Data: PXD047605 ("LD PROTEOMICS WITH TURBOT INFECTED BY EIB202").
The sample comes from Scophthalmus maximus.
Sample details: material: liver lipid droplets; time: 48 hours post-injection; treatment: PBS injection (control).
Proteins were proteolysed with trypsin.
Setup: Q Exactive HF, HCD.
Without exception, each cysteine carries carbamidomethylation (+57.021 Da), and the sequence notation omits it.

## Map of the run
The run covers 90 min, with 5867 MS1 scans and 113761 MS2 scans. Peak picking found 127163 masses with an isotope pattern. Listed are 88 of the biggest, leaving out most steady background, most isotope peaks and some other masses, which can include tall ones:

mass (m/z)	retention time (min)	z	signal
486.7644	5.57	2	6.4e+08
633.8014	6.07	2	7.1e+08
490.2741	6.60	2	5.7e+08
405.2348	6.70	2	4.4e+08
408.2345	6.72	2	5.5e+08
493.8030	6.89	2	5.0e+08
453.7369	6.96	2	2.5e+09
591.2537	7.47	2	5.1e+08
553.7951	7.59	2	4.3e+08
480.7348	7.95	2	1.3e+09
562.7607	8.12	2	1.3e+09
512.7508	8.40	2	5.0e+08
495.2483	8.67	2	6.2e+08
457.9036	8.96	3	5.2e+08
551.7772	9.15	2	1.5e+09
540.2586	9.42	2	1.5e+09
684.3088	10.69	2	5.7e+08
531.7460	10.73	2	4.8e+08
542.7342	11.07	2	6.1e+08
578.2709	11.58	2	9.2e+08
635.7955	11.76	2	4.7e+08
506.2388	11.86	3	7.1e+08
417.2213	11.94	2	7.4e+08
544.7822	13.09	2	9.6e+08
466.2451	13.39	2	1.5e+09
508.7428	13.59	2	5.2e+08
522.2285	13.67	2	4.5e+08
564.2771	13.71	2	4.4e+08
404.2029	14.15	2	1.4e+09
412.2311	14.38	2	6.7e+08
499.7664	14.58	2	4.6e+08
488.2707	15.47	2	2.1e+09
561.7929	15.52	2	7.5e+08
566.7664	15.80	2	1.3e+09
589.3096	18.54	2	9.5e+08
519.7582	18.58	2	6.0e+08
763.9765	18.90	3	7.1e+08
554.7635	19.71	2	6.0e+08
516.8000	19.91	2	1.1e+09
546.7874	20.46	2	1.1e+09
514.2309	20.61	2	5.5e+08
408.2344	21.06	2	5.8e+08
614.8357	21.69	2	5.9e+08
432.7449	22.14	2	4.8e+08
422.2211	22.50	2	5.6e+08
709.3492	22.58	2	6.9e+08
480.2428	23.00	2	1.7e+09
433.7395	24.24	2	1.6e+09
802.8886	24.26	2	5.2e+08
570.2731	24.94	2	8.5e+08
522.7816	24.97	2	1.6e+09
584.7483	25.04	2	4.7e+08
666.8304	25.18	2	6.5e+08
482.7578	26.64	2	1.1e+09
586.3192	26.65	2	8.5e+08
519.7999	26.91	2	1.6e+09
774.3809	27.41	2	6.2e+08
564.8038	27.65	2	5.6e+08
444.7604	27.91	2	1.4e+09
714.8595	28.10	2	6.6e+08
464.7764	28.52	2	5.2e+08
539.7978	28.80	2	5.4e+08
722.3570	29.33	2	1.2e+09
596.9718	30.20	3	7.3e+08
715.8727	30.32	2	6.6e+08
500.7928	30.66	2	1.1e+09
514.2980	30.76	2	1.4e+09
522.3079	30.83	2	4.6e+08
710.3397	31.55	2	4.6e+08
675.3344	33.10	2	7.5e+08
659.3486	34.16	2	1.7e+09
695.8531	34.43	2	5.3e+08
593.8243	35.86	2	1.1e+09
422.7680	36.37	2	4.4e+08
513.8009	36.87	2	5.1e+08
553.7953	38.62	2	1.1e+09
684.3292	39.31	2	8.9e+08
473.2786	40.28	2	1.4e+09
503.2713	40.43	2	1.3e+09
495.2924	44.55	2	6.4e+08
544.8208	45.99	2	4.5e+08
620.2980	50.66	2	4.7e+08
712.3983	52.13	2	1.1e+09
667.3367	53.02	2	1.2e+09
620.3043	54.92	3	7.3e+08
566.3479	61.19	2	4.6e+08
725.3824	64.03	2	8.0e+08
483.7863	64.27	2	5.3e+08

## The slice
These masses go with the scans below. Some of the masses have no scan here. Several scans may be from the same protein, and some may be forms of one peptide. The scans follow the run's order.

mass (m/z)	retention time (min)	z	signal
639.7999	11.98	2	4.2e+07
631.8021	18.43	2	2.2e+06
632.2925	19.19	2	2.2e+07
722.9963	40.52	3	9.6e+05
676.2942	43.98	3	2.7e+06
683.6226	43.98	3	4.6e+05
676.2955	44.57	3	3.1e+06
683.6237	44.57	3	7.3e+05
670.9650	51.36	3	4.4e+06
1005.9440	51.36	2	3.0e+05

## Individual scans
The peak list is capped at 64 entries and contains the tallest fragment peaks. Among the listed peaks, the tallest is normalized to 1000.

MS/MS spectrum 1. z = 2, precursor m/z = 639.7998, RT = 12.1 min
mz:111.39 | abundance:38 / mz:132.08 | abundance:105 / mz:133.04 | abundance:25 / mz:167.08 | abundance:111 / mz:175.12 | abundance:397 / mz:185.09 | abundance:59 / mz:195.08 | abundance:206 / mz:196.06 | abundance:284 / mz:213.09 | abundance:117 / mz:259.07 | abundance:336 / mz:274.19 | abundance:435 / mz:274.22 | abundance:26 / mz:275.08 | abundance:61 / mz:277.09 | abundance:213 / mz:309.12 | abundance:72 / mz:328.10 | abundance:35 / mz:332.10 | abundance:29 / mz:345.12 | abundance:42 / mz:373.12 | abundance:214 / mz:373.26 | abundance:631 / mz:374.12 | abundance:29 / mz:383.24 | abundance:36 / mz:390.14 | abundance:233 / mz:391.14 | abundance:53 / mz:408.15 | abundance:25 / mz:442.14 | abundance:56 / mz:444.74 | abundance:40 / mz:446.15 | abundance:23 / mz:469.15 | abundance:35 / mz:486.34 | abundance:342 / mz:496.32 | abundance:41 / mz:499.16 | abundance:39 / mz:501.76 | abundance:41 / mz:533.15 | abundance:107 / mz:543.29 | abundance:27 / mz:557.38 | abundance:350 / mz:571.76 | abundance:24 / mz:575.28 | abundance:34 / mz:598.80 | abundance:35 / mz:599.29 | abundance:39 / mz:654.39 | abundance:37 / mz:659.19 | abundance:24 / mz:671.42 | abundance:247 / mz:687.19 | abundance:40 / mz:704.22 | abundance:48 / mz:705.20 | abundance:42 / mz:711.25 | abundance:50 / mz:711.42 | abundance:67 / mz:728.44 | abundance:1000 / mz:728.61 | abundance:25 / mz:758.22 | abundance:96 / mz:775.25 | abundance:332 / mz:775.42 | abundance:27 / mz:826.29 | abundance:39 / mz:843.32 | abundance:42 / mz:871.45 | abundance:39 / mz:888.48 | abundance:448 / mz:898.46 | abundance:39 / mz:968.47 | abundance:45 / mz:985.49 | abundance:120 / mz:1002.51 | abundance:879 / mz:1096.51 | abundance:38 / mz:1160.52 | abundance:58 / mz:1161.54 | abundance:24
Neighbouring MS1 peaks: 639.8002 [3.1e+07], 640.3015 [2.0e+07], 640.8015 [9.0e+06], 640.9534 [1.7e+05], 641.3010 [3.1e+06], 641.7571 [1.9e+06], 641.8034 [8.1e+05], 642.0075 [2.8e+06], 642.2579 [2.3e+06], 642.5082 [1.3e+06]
Best match: EM(ox)NCGNAIVVR
Certainty: very strong
From: Soluble scavenger receptor cysteine-rich domain-containing protein SSC5D (SMAX5B_008157, A0A2U9CTD0)
Ion assignments: 175.12 is y1 +R, 274.19 is y2 +V, 373.26 is y3 +V, 486.34 is y4 +I, 557.38 is y5 +A, 671.42 is y6 +N, 728.44 is y7 +G, 888.48 is y8 +C, 444.74 is y8(2+), 1002.51 is y9 +N, 501.76 is y9(2+), 575.28 is y10(2+) +M(ox), 277.09 is b2 +EM(ox), 654.39 is y6-17, 711.42 is y7-17, 985.49 is y9-17, 213.09 is b2-64, 259.07 is b2-18, 373.12 is b3-18, 533.15 is b4-18, 704.22 is b6-18, 705.20 is b6-17, 775.25 is b7-18, 275.08 is internal NC, 332.10 is internal NCG, 446.15 is internal NCGN, 133.04 is imm C(cam)

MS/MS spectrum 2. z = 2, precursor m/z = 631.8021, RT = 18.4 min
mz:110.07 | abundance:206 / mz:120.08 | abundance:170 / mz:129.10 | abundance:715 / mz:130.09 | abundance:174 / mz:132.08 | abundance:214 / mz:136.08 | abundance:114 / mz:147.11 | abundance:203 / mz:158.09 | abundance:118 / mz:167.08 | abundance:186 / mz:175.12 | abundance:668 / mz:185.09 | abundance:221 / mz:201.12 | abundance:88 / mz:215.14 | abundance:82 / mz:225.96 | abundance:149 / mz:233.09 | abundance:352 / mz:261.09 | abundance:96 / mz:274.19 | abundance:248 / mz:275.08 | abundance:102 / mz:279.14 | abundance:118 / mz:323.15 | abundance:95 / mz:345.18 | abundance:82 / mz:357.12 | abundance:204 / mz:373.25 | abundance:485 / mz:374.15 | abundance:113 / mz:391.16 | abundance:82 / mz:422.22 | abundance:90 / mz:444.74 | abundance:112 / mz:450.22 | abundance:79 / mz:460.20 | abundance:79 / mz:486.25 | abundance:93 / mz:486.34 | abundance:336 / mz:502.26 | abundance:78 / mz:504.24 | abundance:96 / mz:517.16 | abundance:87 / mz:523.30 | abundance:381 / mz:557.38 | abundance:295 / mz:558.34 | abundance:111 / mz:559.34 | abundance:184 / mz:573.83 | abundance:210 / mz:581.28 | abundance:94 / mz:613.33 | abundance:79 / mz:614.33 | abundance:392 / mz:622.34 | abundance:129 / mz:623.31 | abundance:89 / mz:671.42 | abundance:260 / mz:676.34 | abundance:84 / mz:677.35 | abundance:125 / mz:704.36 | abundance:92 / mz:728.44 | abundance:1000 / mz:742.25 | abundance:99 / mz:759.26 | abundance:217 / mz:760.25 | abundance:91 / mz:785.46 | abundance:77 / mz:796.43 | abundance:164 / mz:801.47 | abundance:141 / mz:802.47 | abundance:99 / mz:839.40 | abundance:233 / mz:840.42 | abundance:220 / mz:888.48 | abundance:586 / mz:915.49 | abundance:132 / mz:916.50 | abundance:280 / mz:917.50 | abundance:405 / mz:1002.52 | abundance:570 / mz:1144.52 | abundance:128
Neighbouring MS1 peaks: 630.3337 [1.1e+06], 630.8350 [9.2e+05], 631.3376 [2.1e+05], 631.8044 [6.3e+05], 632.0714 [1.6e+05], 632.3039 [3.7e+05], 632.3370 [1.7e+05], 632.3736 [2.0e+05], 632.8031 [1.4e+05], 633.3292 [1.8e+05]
Relative to scan 1, the neutral mass is about 16.00 Da lighter. The peaks in common include scan 1's y3, y4, y5, y6, y7, y8, y8(2+) and y9. Shifted by that mass: scan 1's b2 to 261.09.
Best match: EMNCGNAIVVR
Certainty: very strong
From: Soluble scavenger receptor cysteine-rich domain-containing protein SSC5D (SMAX5B_008157, A0A2U9CTD0)
Ion assignments: 175.12 is y1 +R, 274.19 is y2 +V, 373.25 is y3 +V, 486.34 is y4 +I, 557.38 is y5 +A, 671.42 is y6 +N, 728.44 is y7 +G, 888.48 is y8 +C, 444.74 is y8(2+), 1002.52 is y9 +N, 261.09 is b2 +EM, 158.09 is y1-17, 357.12 is b3-18, 517.16 is b4-18, 759.26 is b7-18, 760.25 is b7-17, 233.09 is a2
Probable co-eluting peptide: DTKDEIAAVAAR, 2+, precursor 630.33. Ions: 345.18 is b3, 460.20 is b4, 558.34 is y6, 915.49 is y9

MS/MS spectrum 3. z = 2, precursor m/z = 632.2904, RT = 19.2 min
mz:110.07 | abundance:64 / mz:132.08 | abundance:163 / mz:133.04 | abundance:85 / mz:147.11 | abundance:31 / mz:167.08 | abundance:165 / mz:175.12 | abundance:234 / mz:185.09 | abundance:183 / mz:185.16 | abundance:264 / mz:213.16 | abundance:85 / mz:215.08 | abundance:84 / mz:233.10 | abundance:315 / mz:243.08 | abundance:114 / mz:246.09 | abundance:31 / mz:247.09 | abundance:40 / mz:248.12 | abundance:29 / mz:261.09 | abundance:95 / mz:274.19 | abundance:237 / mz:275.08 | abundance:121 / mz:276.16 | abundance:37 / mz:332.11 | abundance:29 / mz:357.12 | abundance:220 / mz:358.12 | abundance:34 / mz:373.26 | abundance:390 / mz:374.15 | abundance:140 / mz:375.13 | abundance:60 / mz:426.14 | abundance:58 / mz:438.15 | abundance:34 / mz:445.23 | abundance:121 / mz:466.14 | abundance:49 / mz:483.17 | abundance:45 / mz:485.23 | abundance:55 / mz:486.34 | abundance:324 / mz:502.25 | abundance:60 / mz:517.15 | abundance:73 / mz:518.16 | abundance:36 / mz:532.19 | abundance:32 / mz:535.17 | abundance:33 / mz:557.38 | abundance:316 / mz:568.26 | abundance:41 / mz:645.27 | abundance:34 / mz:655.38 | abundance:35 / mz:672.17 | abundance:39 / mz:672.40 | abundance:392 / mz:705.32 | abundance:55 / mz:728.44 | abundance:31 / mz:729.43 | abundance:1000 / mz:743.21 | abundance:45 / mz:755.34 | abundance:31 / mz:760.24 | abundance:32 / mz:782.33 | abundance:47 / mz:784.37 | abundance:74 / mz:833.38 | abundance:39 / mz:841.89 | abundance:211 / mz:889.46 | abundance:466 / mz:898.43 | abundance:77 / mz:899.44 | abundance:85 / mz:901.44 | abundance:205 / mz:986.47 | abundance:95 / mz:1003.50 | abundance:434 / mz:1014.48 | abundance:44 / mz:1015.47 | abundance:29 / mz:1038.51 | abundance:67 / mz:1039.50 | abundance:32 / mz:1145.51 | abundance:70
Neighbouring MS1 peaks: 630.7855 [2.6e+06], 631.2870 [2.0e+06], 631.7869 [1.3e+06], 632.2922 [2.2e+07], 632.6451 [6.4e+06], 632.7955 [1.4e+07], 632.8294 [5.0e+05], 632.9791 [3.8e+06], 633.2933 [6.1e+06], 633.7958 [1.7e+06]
Against scan 2, this peptide measures about 0.98 Da heavier. The peaks in common include scan 2's b2, y1, y2, y3, y4 and y5. Moved by the same mass, divided by the ion's charge: scan 2's y6 to 672.40, y7 to 729.43, y8 to 889.46, y8(2+) to 445.23, y9 to 1003.50.
Best match: EMNCGN(deam)AIVVR
Certainty: strong
From: Soluble scavenger receptor cysteine-rich domain-containing protein SSC5D (SMAX5B_008157, A0A2U9CTD0)
Ion assignments: 175.12 is y1 +R, 274.19 is y2 +V, 373.26 is y3 +V, 486.34 is y4 +I, 557.38 is y5 +A, 672.40 is y6 +N(deam), 729.43 is y7 +G, 889.46 is y8 +C, 445.23 is y8(2+), 1003.50 is y9 +N, 502.25 is y9(2+), 261.09 is b2 +EM, 375.13 is b3 +N, 535.17 is b4 +C, 655.38 is y6-17, 986.47 is y9-17, 243.08 is b2-18, 357.12 is b3-18, 517.15 is b4-18, 760.24 is b7-18, 233.10 is a2, 185.16 is internal IV-28, 213.16 is internal IV, 246.09 is internal MN, 247.09 is internal NC-28, 275.08 is internal NC, 332.11 is internal NCG, 133.04 is imm C(cam)

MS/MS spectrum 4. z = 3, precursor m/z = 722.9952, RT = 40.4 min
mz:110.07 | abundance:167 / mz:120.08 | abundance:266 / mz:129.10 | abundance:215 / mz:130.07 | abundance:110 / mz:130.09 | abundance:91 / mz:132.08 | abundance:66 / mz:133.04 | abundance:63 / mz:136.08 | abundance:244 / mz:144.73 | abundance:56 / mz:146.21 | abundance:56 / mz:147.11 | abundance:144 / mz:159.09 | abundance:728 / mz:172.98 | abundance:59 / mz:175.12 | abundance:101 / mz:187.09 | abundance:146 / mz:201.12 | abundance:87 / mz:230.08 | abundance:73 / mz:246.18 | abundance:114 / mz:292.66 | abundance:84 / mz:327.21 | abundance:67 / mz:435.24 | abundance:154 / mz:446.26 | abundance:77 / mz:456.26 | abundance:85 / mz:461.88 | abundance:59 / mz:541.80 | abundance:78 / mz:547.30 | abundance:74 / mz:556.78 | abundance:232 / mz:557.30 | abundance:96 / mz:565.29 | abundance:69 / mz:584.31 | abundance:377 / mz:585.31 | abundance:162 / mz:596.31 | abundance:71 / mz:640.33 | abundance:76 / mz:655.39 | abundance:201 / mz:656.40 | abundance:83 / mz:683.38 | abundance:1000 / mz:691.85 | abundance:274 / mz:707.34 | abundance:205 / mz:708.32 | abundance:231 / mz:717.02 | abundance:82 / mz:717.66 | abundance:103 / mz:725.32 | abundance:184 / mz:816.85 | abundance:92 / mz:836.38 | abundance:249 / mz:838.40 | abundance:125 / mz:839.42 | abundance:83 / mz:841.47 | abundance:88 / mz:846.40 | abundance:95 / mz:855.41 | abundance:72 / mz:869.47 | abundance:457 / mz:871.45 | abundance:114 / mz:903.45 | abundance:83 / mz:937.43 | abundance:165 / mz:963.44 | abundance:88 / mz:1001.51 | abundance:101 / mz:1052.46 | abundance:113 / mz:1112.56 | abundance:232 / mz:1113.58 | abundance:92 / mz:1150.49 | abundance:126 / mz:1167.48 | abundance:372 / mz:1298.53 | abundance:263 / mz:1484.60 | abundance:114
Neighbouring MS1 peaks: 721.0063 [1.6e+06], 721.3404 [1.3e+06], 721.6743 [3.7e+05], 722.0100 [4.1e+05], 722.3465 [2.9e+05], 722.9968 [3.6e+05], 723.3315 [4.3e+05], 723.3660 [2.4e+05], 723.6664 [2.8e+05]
Best match: RGLEQVWMDDTECTGLEK
Certainty: very strong
From: Soluble scavenger receptor cysteine-rich domain-containing protein SSC5D (SMAX5B_008157, A0A2U9CTD0)
Ion assignments: 147.11 is y1 +K, 446.26 is y4 +GLE, 547.30 is y5 +T, 707.34 is y6 +C, 836.38 is y7 +E, 937.43 is y8 +T, 1052.46 is y9 +D, 1167.48 is y10 +D, 1298.53 is y11 +M, 1484.60 is y12 +W, 327.21 is b3 +RGL, 456.26 is b4 +E, 584.31 is b5 +Q, 292.66 is b5(2+), 683.38 is b6 +V, 869.47 is b7 +W, 435.24 is b7(2+), 129.10 is y1-18, 130.09 is y1-17, 655.39 is a6, 841.47 is a7, 133.04 is imm C(cam), 159.09 is imm W

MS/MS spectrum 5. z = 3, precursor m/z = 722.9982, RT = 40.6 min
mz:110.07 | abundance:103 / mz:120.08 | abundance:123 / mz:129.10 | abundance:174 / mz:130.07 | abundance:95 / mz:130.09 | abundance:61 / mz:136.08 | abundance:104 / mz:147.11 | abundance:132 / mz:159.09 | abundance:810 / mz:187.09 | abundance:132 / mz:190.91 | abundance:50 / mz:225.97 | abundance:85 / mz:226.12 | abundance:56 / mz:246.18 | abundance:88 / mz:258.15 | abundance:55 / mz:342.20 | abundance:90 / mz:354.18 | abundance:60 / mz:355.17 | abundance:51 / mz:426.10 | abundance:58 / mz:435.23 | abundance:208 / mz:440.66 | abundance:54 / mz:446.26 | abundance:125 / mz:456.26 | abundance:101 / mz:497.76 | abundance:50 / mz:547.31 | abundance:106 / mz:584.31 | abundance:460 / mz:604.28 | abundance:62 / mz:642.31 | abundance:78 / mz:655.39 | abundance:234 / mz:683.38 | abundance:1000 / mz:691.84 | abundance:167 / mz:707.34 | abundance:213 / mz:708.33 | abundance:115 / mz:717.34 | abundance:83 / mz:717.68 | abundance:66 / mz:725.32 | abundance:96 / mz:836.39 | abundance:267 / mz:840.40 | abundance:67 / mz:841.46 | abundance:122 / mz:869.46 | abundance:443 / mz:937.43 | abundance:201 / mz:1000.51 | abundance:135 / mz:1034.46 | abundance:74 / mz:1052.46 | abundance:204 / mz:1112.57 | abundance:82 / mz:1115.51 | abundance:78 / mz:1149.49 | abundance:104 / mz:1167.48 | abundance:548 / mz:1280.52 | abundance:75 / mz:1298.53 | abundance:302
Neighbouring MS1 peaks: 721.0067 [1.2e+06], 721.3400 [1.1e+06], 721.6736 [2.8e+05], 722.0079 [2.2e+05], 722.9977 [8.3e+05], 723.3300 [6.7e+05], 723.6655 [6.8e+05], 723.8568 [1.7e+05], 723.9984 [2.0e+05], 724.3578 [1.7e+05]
Same precursor as scan 4 and at about the same time. Shared peaks include that scan's y4, y5, y6, y7, y8, y9, y10 and y11.
Best match: RGLEQVWMDDTECTGLEK
Certainty: very strong
From: Soluble scavenger receptor cysteine-rich domain-containing protein SSC5D (SMAX5B_008157, A0A2U9CTD0)
Ion assignments: 147.11 is y1 +K, 446.26 is y4 +GLE, 547.31 is y5 +T, 707.34 is y6 +C, 354.18 is y6(2+), 836.39 is y7 +E, 937.43 is y8 +T, 1052.46 is y9 +D, 1167.48 is y10 +D, 1298.53 is y11 +M, 456.26 is b4, 584.31 is b5 +Q, 683.38 is b6 +V, 342.20 is b6(2+), 869.46 is b7 +W, 435.23 is b7(2+), 1000.51 is b8 +M, 1115.51 is b9 +D, 129.10 is y1-18, 130.09 is y1-17, 258.15 is y2-18, 1034.46 is y9-18, 1149.49 is y10-18, 1280.52 is y11-18, 655.39 is a6, 841.46 is a7, 717.34 is precursor-17(3+), 159.09 is imm W

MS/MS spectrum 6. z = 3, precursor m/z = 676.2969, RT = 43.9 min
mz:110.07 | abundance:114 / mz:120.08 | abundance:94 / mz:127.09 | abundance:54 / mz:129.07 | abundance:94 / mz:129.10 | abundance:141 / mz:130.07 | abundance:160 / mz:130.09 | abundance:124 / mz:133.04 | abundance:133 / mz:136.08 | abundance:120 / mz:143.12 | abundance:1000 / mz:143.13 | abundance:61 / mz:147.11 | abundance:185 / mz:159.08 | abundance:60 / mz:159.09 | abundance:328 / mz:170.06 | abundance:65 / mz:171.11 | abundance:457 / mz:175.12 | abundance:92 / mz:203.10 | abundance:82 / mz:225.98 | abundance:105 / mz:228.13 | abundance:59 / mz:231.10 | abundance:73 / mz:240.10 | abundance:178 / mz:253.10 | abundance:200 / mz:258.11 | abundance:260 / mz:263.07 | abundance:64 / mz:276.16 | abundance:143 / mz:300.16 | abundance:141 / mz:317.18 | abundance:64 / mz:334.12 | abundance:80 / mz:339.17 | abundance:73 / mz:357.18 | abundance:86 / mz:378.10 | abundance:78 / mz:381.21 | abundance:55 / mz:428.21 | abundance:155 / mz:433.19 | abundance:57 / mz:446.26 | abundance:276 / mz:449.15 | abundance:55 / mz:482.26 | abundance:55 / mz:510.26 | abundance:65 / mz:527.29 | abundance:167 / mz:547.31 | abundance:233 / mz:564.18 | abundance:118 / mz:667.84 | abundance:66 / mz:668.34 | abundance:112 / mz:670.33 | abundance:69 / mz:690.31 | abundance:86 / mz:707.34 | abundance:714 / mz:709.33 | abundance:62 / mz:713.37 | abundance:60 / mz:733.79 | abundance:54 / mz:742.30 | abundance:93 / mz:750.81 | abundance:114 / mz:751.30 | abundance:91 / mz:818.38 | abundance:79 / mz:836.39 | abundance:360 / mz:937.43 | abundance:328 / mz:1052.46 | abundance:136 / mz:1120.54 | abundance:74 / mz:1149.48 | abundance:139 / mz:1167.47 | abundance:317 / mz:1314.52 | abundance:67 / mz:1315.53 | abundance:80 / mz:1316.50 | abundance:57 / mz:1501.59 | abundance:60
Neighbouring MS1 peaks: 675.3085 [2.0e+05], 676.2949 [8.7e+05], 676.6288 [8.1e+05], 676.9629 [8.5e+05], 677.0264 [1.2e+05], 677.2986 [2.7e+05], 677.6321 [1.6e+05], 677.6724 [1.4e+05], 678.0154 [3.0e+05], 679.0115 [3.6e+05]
Relative to scan 4, this peptide measures about 140.09 Da lighter. The peaks in common include that scan's y1, y4, y5, y6, y7, y8, y9 and y10.
Best match: GLEQVWM(ox)DDTECTGLEK
Certainty: very strong
From: Soluble scavenger receptor cysteine-rich domain-containing protein SSC5D (SMAX5B_008157, A0A2U9CTD0)
Ion assignments: 147.11 is y1 +K, 276.16 is y2 +E, 446.26 is y4 +GL, 547.31 is y5 +T, 707.34 is y6 +C, 836.39 is y7 +E, 937.43 is y8 +T, 1052.46 is y9 +D, 1167.47 is y10 +D, 1314.52 is y11 +M(ox), 750.81 is y12(2+) +W, 171.11 is b2 +GL, 300.16 is b3 +E, 428.21 is b4 +Q, 527.29 is b5 +V, 713.37 is b6 +W, 129.10 is y1-18, 130.09 is y1-17, 130.07 is y2-17(2+), 690.31 is y6-17, 818.38 is y7-18, 1149.48 is y10-18, 742.30 is y12-17(2+), 510.26 is b5-17, 143.12 is a2, 159.08 is internal TG, 203.10 is internal TE-28, 228.13 is internal QV, 231.10 is internal TE, 240.10 is internal EQ-18, 258.11 is internal EQ, 263.07 is internal M(ox)D, 334.12 is internal WM(ox), 339.17 is internal EQV-18, 357.18 is internal EQV, 378.10 is internal M(ox)DD, 433.19 is internal VWM(ox), 449.15 is internal WM(ox)D, 564.18 is internal WM(ox)DD, 133.04 is imm C(cam), 159.09 is imm W, 1315.53 is y11 iso1

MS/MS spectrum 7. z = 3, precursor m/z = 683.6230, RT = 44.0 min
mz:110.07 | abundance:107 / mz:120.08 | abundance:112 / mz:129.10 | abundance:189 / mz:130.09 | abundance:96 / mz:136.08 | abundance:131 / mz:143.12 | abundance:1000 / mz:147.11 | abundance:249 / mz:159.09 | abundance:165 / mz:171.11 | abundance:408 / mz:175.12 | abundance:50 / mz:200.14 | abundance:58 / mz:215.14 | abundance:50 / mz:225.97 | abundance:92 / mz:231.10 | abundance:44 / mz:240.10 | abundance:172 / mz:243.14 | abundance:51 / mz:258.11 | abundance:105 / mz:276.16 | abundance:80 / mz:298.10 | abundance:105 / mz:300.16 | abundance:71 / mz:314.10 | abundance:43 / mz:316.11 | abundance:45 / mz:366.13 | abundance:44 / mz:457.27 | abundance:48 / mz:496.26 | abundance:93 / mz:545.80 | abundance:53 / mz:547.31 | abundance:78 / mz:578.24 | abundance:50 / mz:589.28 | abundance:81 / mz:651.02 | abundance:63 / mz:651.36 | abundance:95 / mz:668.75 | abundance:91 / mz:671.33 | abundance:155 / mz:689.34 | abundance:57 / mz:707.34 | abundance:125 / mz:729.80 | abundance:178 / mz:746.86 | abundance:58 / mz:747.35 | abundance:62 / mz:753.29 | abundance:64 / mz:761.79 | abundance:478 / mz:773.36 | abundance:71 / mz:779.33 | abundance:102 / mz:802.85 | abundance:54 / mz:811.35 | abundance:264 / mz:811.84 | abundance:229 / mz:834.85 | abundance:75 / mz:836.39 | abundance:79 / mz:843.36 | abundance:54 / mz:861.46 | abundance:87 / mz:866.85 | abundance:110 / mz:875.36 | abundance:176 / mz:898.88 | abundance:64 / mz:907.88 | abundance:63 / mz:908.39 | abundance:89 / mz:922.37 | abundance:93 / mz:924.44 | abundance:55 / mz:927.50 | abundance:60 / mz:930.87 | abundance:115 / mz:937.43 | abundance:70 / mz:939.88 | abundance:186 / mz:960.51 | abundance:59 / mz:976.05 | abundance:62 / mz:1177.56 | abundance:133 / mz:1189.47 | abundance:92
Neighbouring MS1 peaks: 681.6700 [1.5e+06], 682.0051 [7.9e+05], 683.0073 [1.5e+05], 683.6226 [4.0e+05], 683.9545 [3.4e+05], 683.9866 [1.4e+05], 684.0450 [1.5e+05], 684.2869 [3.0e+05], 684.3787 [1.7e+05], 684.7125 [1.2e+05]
Compared with scan 6, the neutral mass is about 21.98 Da heavier. The peaks in common include scan 6's b2, b3, y1, y2, y5, y6, y7 and y8. Shifted by that mass, divided by the ion's charge: scan 6's y10 to 1189.47, y12(2+) to 761.79.
Best match: GLEQVWM(ox)DDTECTGLEK with a sodium ion in place of a proton (+21.982 Da); the site is not settled
Certainty: strong
From: Soluble scavenger receptor cysteine-rich domain-containing protein SSC5D (SMAX5B_008157, A0A2U9CTD0)
Ion assignments: 147.11 is y1 +K, 276.16 is y2 +E, 547.31 is y5 +TGL, 707.34 is y6 +C, 836.39 is y7 +E, 937.43 is y8 +T, 1189.47 is y10 +D(na)D, 668.75 is y11(2+) +M(ox), 761.79 is y12(2+) +W, 875.36 is y14(2+) +QV, 939.88 is y15(2+) +E, 171.11 is b2 +GL, 300.16 is b3 +E, 129.10 is y1-18, 130.09 is y1-17, 689.34 is y6-18, 729.80 is y12-64(2+), 753.29 is y12-17(2+), 866.85 is y14-17(2+), 907.88 is y15-64(2+), 930.87 is y15-18(2+), 843.36 is b7-17, 143.12 is a2, 215.14 is internal LE-28, 231.10 is internal TE, 240.10 is internal EQ-18, 243.14 is internal LE, 258.11 is internal EQ, 159.09 is imm W, 908.39 is y15-64(2+) iso1

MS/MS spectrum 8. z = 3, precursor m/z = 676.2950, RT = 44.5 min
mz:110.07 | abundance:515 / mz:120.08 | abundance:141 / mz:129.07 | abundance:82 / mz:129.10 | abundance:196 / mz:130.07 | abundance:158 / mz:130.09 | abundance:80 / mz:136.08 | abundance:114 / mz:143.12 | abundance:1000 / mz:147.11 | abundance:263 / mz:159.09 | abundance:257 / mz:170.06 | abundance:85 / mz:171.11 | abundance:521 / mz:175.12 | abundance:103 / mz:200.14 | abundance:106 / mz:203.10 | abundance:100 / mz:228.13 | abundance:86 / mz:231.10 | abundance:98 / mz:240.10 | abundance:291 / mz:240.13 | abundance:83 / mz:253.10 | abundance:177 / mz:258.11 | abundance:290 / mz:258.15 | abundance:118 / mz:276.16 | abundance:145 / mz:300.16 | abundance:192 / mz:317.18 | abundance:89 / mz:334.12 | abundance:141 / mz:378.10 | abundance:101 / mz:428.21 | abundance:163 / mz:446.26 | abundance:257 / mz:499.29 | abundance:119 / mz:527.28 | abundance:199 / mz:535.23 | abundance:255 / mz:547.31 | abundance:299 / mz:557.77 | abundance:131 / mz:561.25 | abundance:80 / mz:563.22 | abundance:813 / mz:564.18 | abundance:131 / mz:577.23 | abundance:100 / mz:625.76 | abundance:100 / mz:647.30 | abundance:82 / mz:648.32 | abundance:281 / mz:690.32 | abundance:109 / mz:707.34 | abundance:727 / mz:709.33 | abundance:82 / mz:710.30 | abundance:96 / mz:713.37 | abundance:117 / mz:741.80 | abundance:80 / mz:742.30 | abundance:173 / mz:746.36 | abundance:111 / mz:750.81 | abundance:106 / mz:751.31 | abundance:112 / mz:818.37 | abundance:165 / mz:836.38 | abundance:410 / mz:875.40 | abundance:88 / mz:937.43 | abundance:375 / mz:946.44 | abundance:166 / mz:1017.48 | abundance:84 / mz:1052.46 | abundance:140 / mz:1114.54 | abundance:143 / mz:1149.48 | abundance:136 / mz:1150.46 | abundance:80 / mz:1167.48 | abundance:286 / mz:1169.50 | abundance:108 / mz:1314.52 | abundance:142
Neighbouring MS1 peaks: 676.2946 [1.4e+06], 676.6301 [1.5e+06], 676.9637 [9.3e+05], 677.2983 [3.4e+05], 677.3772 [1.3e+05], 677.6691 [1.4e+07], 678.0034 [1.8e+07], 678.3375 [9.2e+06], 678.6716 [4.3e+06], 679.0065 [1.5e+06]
Same precursor as scan 6. Shared peaks include scan 6's y5, y6, y7, y8, y9, y10, y11 and y12(2+).
Best match: GLEQVWM(ox)DDTECTGLEK
Certainty: very strong
From: Soluble scavenger receptor cysteine-rich domain-containing protein SSC5D (SMAX5B_008157, A0A2U9CTD0)
Ion assignments: 147.11 is y1 +K, 276.16 is y2 +E, 446.26 is y4 +GL, 547.31 is y5 +T, 707.34 is y6 +C, 836.38 is y7 +E, 937.43 is y8 +T, 1052.46 is y9 +D, 1167.48 is y10 +D, 1314.52 is y11 +M(ox), 750.81 is y12(2+) +W, 171.11 is b2 +GL, 300.16 is b3 +E, 428.21 is b4 +Q, 527.28 is b5 +V, 713.37 is b6 +W, 129.10 is y1-18, 130.09 is y1-17, 258.15 is y2-18, 690.32 is y6-17, 818.37 is y7-18, 1149.48 is y10-18, 1150.46 is y10-17, 741.80 is y12-18(2+), 742.30 is y12-17(2+), 143.12 is a2, 499.29 is a5, 200.14 is internal QV-28, 203.10 is internal TE-28, 228.13 is internal QV, 231.10 is internal TE, 240.10 is internal EQ-18, 258.11 is internal EQ, 334.12 is internal WM(ox), 378.10 is internal M(ox)DD, 561.25 is internal QVWM(ox), 564.18 is internal WM(ox)DD, 159.09 is imm W, 751.31 is y12(2+) iso1

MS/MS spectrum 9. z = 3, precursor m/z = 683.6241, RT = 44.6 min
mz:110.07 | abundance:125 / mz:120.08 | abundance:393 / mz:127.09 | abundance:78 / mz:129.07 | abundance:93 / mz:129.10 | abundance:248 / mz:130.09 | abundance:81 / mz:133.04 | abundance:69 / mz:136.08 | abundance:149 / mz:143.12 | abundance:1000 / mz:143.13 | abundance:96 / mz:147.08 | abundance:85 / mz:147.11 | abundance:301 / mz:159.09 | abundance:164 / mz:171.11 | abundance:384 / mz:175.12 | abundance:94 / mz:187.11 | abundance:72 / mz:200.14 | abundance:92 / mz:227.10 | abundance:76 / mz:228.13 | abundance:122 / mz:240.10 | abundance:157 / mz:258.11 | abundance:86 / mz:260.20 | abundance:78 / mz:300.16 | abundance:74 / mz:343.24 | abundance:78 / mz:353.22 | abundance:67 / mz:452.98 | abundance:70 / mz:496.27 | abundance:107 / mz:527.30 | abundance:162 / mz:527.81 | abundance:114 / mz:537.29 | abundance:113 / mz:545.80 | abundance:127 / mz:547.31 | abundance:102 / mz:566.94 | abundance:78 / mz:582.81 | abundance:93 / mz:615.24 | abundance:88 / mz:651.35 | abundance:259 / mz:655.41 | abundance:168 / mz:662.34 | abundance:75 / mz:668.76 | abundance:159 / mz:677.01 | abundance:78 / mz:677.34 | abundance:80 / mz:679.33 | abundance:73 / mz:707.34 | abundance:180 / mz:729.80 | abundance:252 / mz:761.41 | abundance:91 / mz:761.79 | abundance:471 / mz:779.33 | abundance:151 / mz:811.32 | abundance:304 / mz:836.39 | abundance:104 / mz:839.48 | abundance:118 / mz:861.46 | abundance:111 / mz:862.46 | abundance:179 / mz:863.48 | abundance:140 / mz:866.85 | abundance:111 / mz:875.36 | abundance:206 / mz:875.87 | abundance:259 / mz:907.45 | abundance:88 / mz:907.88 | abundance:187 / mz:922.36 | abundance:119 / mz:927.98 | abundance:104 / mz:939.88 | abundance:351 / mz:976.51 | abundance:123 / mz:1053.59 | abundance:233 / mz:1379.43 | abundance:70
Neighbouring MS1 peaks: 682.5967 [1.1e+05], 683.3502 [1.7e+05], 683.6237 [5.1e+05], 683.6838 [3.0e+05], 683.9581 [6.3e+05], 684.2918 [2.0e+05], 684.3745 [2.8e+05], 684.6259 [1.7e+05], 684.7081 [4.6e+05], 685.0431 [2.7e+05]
The same precursor as scan 7. The peaks in common include that scan's y1, y5, y6, y7, y11(2+), y12(2+), y14(2+) and y15(2+).
Best match: GLEQVWM(ox)DDTECTGLEK, carrying a sodium ion in place of a proton (+21.982 Da) at an undetermined site
Certainty: strong
From: Soluble scavenger receptor cysteine-rich domain-containing protein SSC5D (SMAX5B_008157, A0A2U9CTD0)
Ion assignments: 147.11 is y1 +K, 547.31 is y5, 707.34 is y6 +C, 836.39 is y7 +E, 668.76 is y11(2+), 761.79 is y12(2+) +W, 811.32 is y13(2+) +V, 875.36 is y14(2+) +Q, 939.88 is y15(2+) +E, 171.11 is b2 +GL, 300.16 is b3 +E, 129.10 is y1-18, 130.09 is y1-17, 729.80 is y12-64(2+), 779.33 is y13-64(2+), 866.85 is y14-17(2+), 907.88 is y15-64(2+), 143.12 is a2, 133.04 is imm C(cam), 159.09 is imm W, 875.87 is y14(2+) iso1

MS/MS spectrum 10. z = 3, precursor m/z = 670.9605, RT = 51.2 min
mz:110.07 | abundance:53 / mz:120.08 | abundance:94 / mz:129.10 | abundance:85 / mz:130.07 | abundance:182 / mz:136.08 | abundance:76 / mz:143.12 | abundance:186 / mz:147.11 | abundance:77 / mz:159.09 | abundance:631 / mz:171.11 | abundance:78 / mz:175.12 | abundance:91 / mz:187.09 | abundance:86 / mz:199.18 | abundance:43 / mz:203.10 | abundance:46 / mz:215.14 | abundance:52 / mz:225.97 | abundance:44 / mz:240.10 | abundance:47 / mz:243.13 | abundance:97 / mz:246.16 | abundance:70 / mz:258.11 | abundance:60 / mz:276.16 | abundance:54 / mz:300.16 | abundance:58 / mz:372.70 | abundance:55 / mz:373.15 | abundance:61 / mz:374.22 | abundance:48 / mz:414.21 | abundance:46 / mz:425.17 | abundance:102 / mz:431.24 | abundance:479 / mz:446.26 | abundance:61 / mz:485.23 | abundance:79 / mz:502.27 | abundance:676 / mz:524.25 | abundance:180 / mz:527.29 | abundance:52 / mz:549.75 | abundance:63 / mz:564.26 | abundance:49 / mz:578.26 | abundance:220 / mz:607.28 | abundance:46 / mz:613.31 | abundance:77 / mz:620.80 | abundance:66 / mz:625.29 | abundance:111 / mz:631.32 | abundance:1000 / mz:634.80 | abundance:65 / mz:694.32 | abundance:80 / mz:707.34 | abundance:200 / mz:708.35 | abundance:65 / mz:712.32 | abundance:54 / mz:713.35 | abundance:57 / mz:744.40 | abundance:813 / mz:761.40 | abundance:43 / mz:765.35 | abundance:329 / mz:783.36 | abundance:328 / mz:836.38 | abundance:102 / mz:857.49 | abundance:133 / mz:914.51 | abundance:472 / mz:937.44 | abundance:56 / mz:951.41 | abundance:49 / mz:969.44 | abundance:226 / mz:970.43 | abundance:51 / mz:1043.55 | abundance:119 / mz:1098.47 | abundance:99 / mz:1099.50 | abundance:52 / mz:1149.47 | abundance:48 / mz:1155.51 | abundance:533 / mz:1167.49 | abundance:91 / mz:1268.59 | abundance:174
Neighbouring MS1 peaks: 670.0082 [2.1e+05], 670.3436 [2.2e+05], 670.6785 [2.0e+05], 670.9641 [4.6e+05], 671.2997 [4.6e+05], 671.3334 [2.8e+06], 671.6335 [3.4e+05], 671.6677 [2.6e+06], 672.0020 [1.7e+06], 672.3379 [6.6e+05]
Against scan 8, this peptide measures about 16.00 Da lighter. Shared peaks include scan 8's b5, y1, y2, y4, y6, y7, y8 and y10.
Best match: GLEQVWMDDTECTGLEK
Certainty: strong
From: Soluble scavenger receptor cysteine-rich domain-containing protein SSC5D (SMAX5B_008157, A0A2U9CTD0)
Ion assignments: 147.11 is y1 +K, 276.16 is y2 +E, 446.26 is y4 +GL, 707.34 is y6 +CT, 836.38 is y7 +E, 937.44 is y8 +T, 1167.49 is y10 +DD, 171.11 is b2 +GL, 300.16 is b3 +E, 527.29 is b5 +QV, 129.10 is y1-18, 1149.47 is y10-18, 143.12 is a2, 159.09 is imm W
Probable co-eluting peptide: SEHAVTSAWEGLLEAGQAR, 3+, precursor 671.33. Ions: 175.12 is y1, 246.16 is y2, 374.22 is y3, 431.24 is y4, 502.27 is y5, 524.25 is b5, 625.29 is b6, 631.32 is y6, 712.32 is b7, 744.40 is y7, 783.36 is b8, 857.49 is y8, 914.51 is y9, 969.44 is b9, 1043.55 is y10, 1155.51 is b11, 1268.59 is b12

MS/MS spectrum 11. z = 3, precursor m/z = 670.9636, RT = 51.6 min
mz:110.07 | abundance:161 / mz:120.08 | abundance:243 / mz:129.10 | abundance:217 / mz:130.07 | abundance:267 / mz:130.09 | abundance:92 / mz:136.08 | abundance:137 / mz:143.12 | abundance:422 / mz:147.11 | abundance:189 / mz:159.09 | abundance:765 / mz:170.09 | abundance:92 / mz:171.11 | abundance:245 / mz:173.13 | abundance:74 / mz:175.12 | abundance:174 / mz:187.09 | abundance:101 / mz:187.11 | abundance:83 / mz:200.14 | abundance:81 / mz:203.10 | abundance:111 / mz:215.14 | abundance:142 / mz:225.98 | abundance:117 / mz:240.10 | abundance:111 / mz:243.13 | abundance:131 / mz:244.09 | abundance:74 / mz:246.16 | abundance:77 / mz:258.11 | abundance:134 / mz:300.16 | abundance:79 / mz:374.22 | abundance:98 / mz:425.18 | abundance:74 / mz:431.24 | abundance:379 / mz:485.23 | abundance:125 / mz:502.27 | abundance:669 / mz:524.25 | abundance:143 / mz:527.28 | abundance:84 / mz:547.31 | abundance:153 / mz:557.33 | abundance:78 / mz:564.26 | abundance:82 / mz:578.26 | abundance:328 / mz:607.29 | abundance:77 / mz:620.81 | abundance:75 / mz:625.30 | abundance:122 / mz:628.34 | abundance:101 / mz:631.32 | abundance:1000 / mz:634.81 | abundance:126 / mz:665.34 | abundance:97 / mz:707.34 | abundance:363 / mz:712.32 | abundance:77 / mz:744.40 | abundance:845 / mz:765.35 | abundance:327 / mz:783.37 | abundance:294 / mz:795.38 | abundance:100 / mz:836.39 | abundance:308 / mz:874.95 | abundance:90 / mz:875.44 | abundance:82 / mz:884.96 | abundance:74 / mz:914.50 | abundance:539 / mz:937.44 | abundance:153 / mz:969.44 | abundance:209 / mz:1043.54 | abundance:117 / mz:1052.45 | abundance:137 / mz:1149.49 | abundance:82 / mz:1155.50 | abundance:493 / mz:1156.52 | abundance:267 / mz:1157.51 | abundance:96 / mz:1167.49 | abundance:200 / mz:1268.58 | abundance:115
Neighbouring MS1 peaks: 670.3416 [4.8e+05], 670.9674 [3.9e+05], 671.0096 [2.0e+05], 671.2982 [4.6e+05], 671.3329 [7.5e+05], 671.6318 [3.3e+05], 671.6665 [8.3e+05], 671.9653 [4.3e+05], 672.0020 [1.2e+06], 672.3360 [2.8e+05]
The same precursor as scan 10 and at about the same time. Shared peaks include scan 10's b2, b3, b5, y1, y6, y7, y8 and y10.
Best match: GLEQVWMDDTECTGLEK
Certainty: very strong
From: Soluble scavenger receptor cysteine-rich domain-containing protein SSC5D (SMAX5B_008157, A0A2U9CTD0)
Ion assignments: 147.11 is y1 +K, 547.31 is y5, 707.34 is y6 +C, 836.39 is y7 +E, 937.44 is y8 +T, 1052.45 is y9 +D, 1167.49 is y10 +D, 171.11 is b2 +GL, 300.16 is b3 +E, 527.28 is b5 +QV, 129.10 is y1-18, 130.09 is y1-17, 130.07 is y2-17(2+), 1149.49 is y10-18, 1157.51 is b10-18, 143.12 is a2, 159.09 is imm W
Probable co-eluting peptide: SEHAVTSAWEGLLEAGQAR, 3+, precursor 671.33. Ions: 175.12 is y1, 246.16 is y2, 374.22 is y3, 425.18 is b4, 431.24 is y4, 502.27 is y5, 524.25 is b5, 631.32 is y6, 744.40 is y7, 783.37 is b8, 914.50 is y9, 969.44 is b9, 1043.54 is y10, 1155.50 is b11

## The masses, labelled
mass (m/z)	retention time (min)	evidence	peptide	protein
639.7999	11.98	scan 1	EM(ox)NCGNAIVVR	Soluble scavenger receptor cysteine-rich domain-containing protein SSC5D (A0A2U9CTD0)
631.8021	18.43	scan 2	EMNCGNAIVVR	Soluble scavenger receptor cysteine-rich domain-containing protein SSC5D (A0A2U9CTD0)
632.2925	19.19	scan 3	EMNCGN(deam)AIVVR	Soluble scavenger receptor cysteine-rich domain-containing protein SSC5D (A0A2U9CTD0)
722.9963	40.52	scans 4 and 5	RGLEQVWMDDTECTGLEK	Soluble scavenger receptor cysteine-rich domain-containing protein SSC5D (A0A2U9CTD0)
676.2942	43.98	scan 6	GLEQVWM(ox)DDTECTGLEK	Soluble scavenger receptor cysteine-rich domain-containing protein SSC5D (A0A2U9CTD0)
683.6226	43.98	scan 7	GLEQVWM(ox)DDTECTGLEK and a sodium ion in place of a proton (+21.982 Da), position not fixed by the fragments	Soluble scavenger receptor cysteine-rich domain-containing protein SSC5D (A0A2U9CTD0)
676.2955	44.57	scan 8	GLEQVWM(ox)DDTECTGLEK	Soluble scavenger receptor cysteine-rich domain-containing protein SSC5D (A0A2U9CTD0)
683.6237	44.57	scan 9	GLEQVWM(ox)DDTECTGLEK with a sodium ion in place of a proton (+21.982 Da) (unlocalised)	Soluble scavenger receptor cysteine-rich domain-containing protein SSC5D (A0A2U9CTD0)
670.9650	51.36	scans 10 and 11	GLEQVWMDDTECTGLEK	Soluble scavenger receptor cysteine-rich domain-containing protein SSC5D (A0A2U9CTD0)
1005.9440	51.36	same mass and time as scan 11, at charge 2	GLEQVWMDDTECTGLEK	Soluble scavenger receptor cysteine-rich domain-containing protein SSC5D (A0A2U9CTD0)

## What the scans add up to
- Scans 1, 2, 3, 4, 5, 6, 7, 8, 9, 10 and 11: 3 peptides of Soluble scavenger receptor cysteine-rich domain-containing protein SSC5D (SMAX5B_008157, A0A2U9CTD0). These scans cover residues 499-509 and 516-533 of its 1497 residues.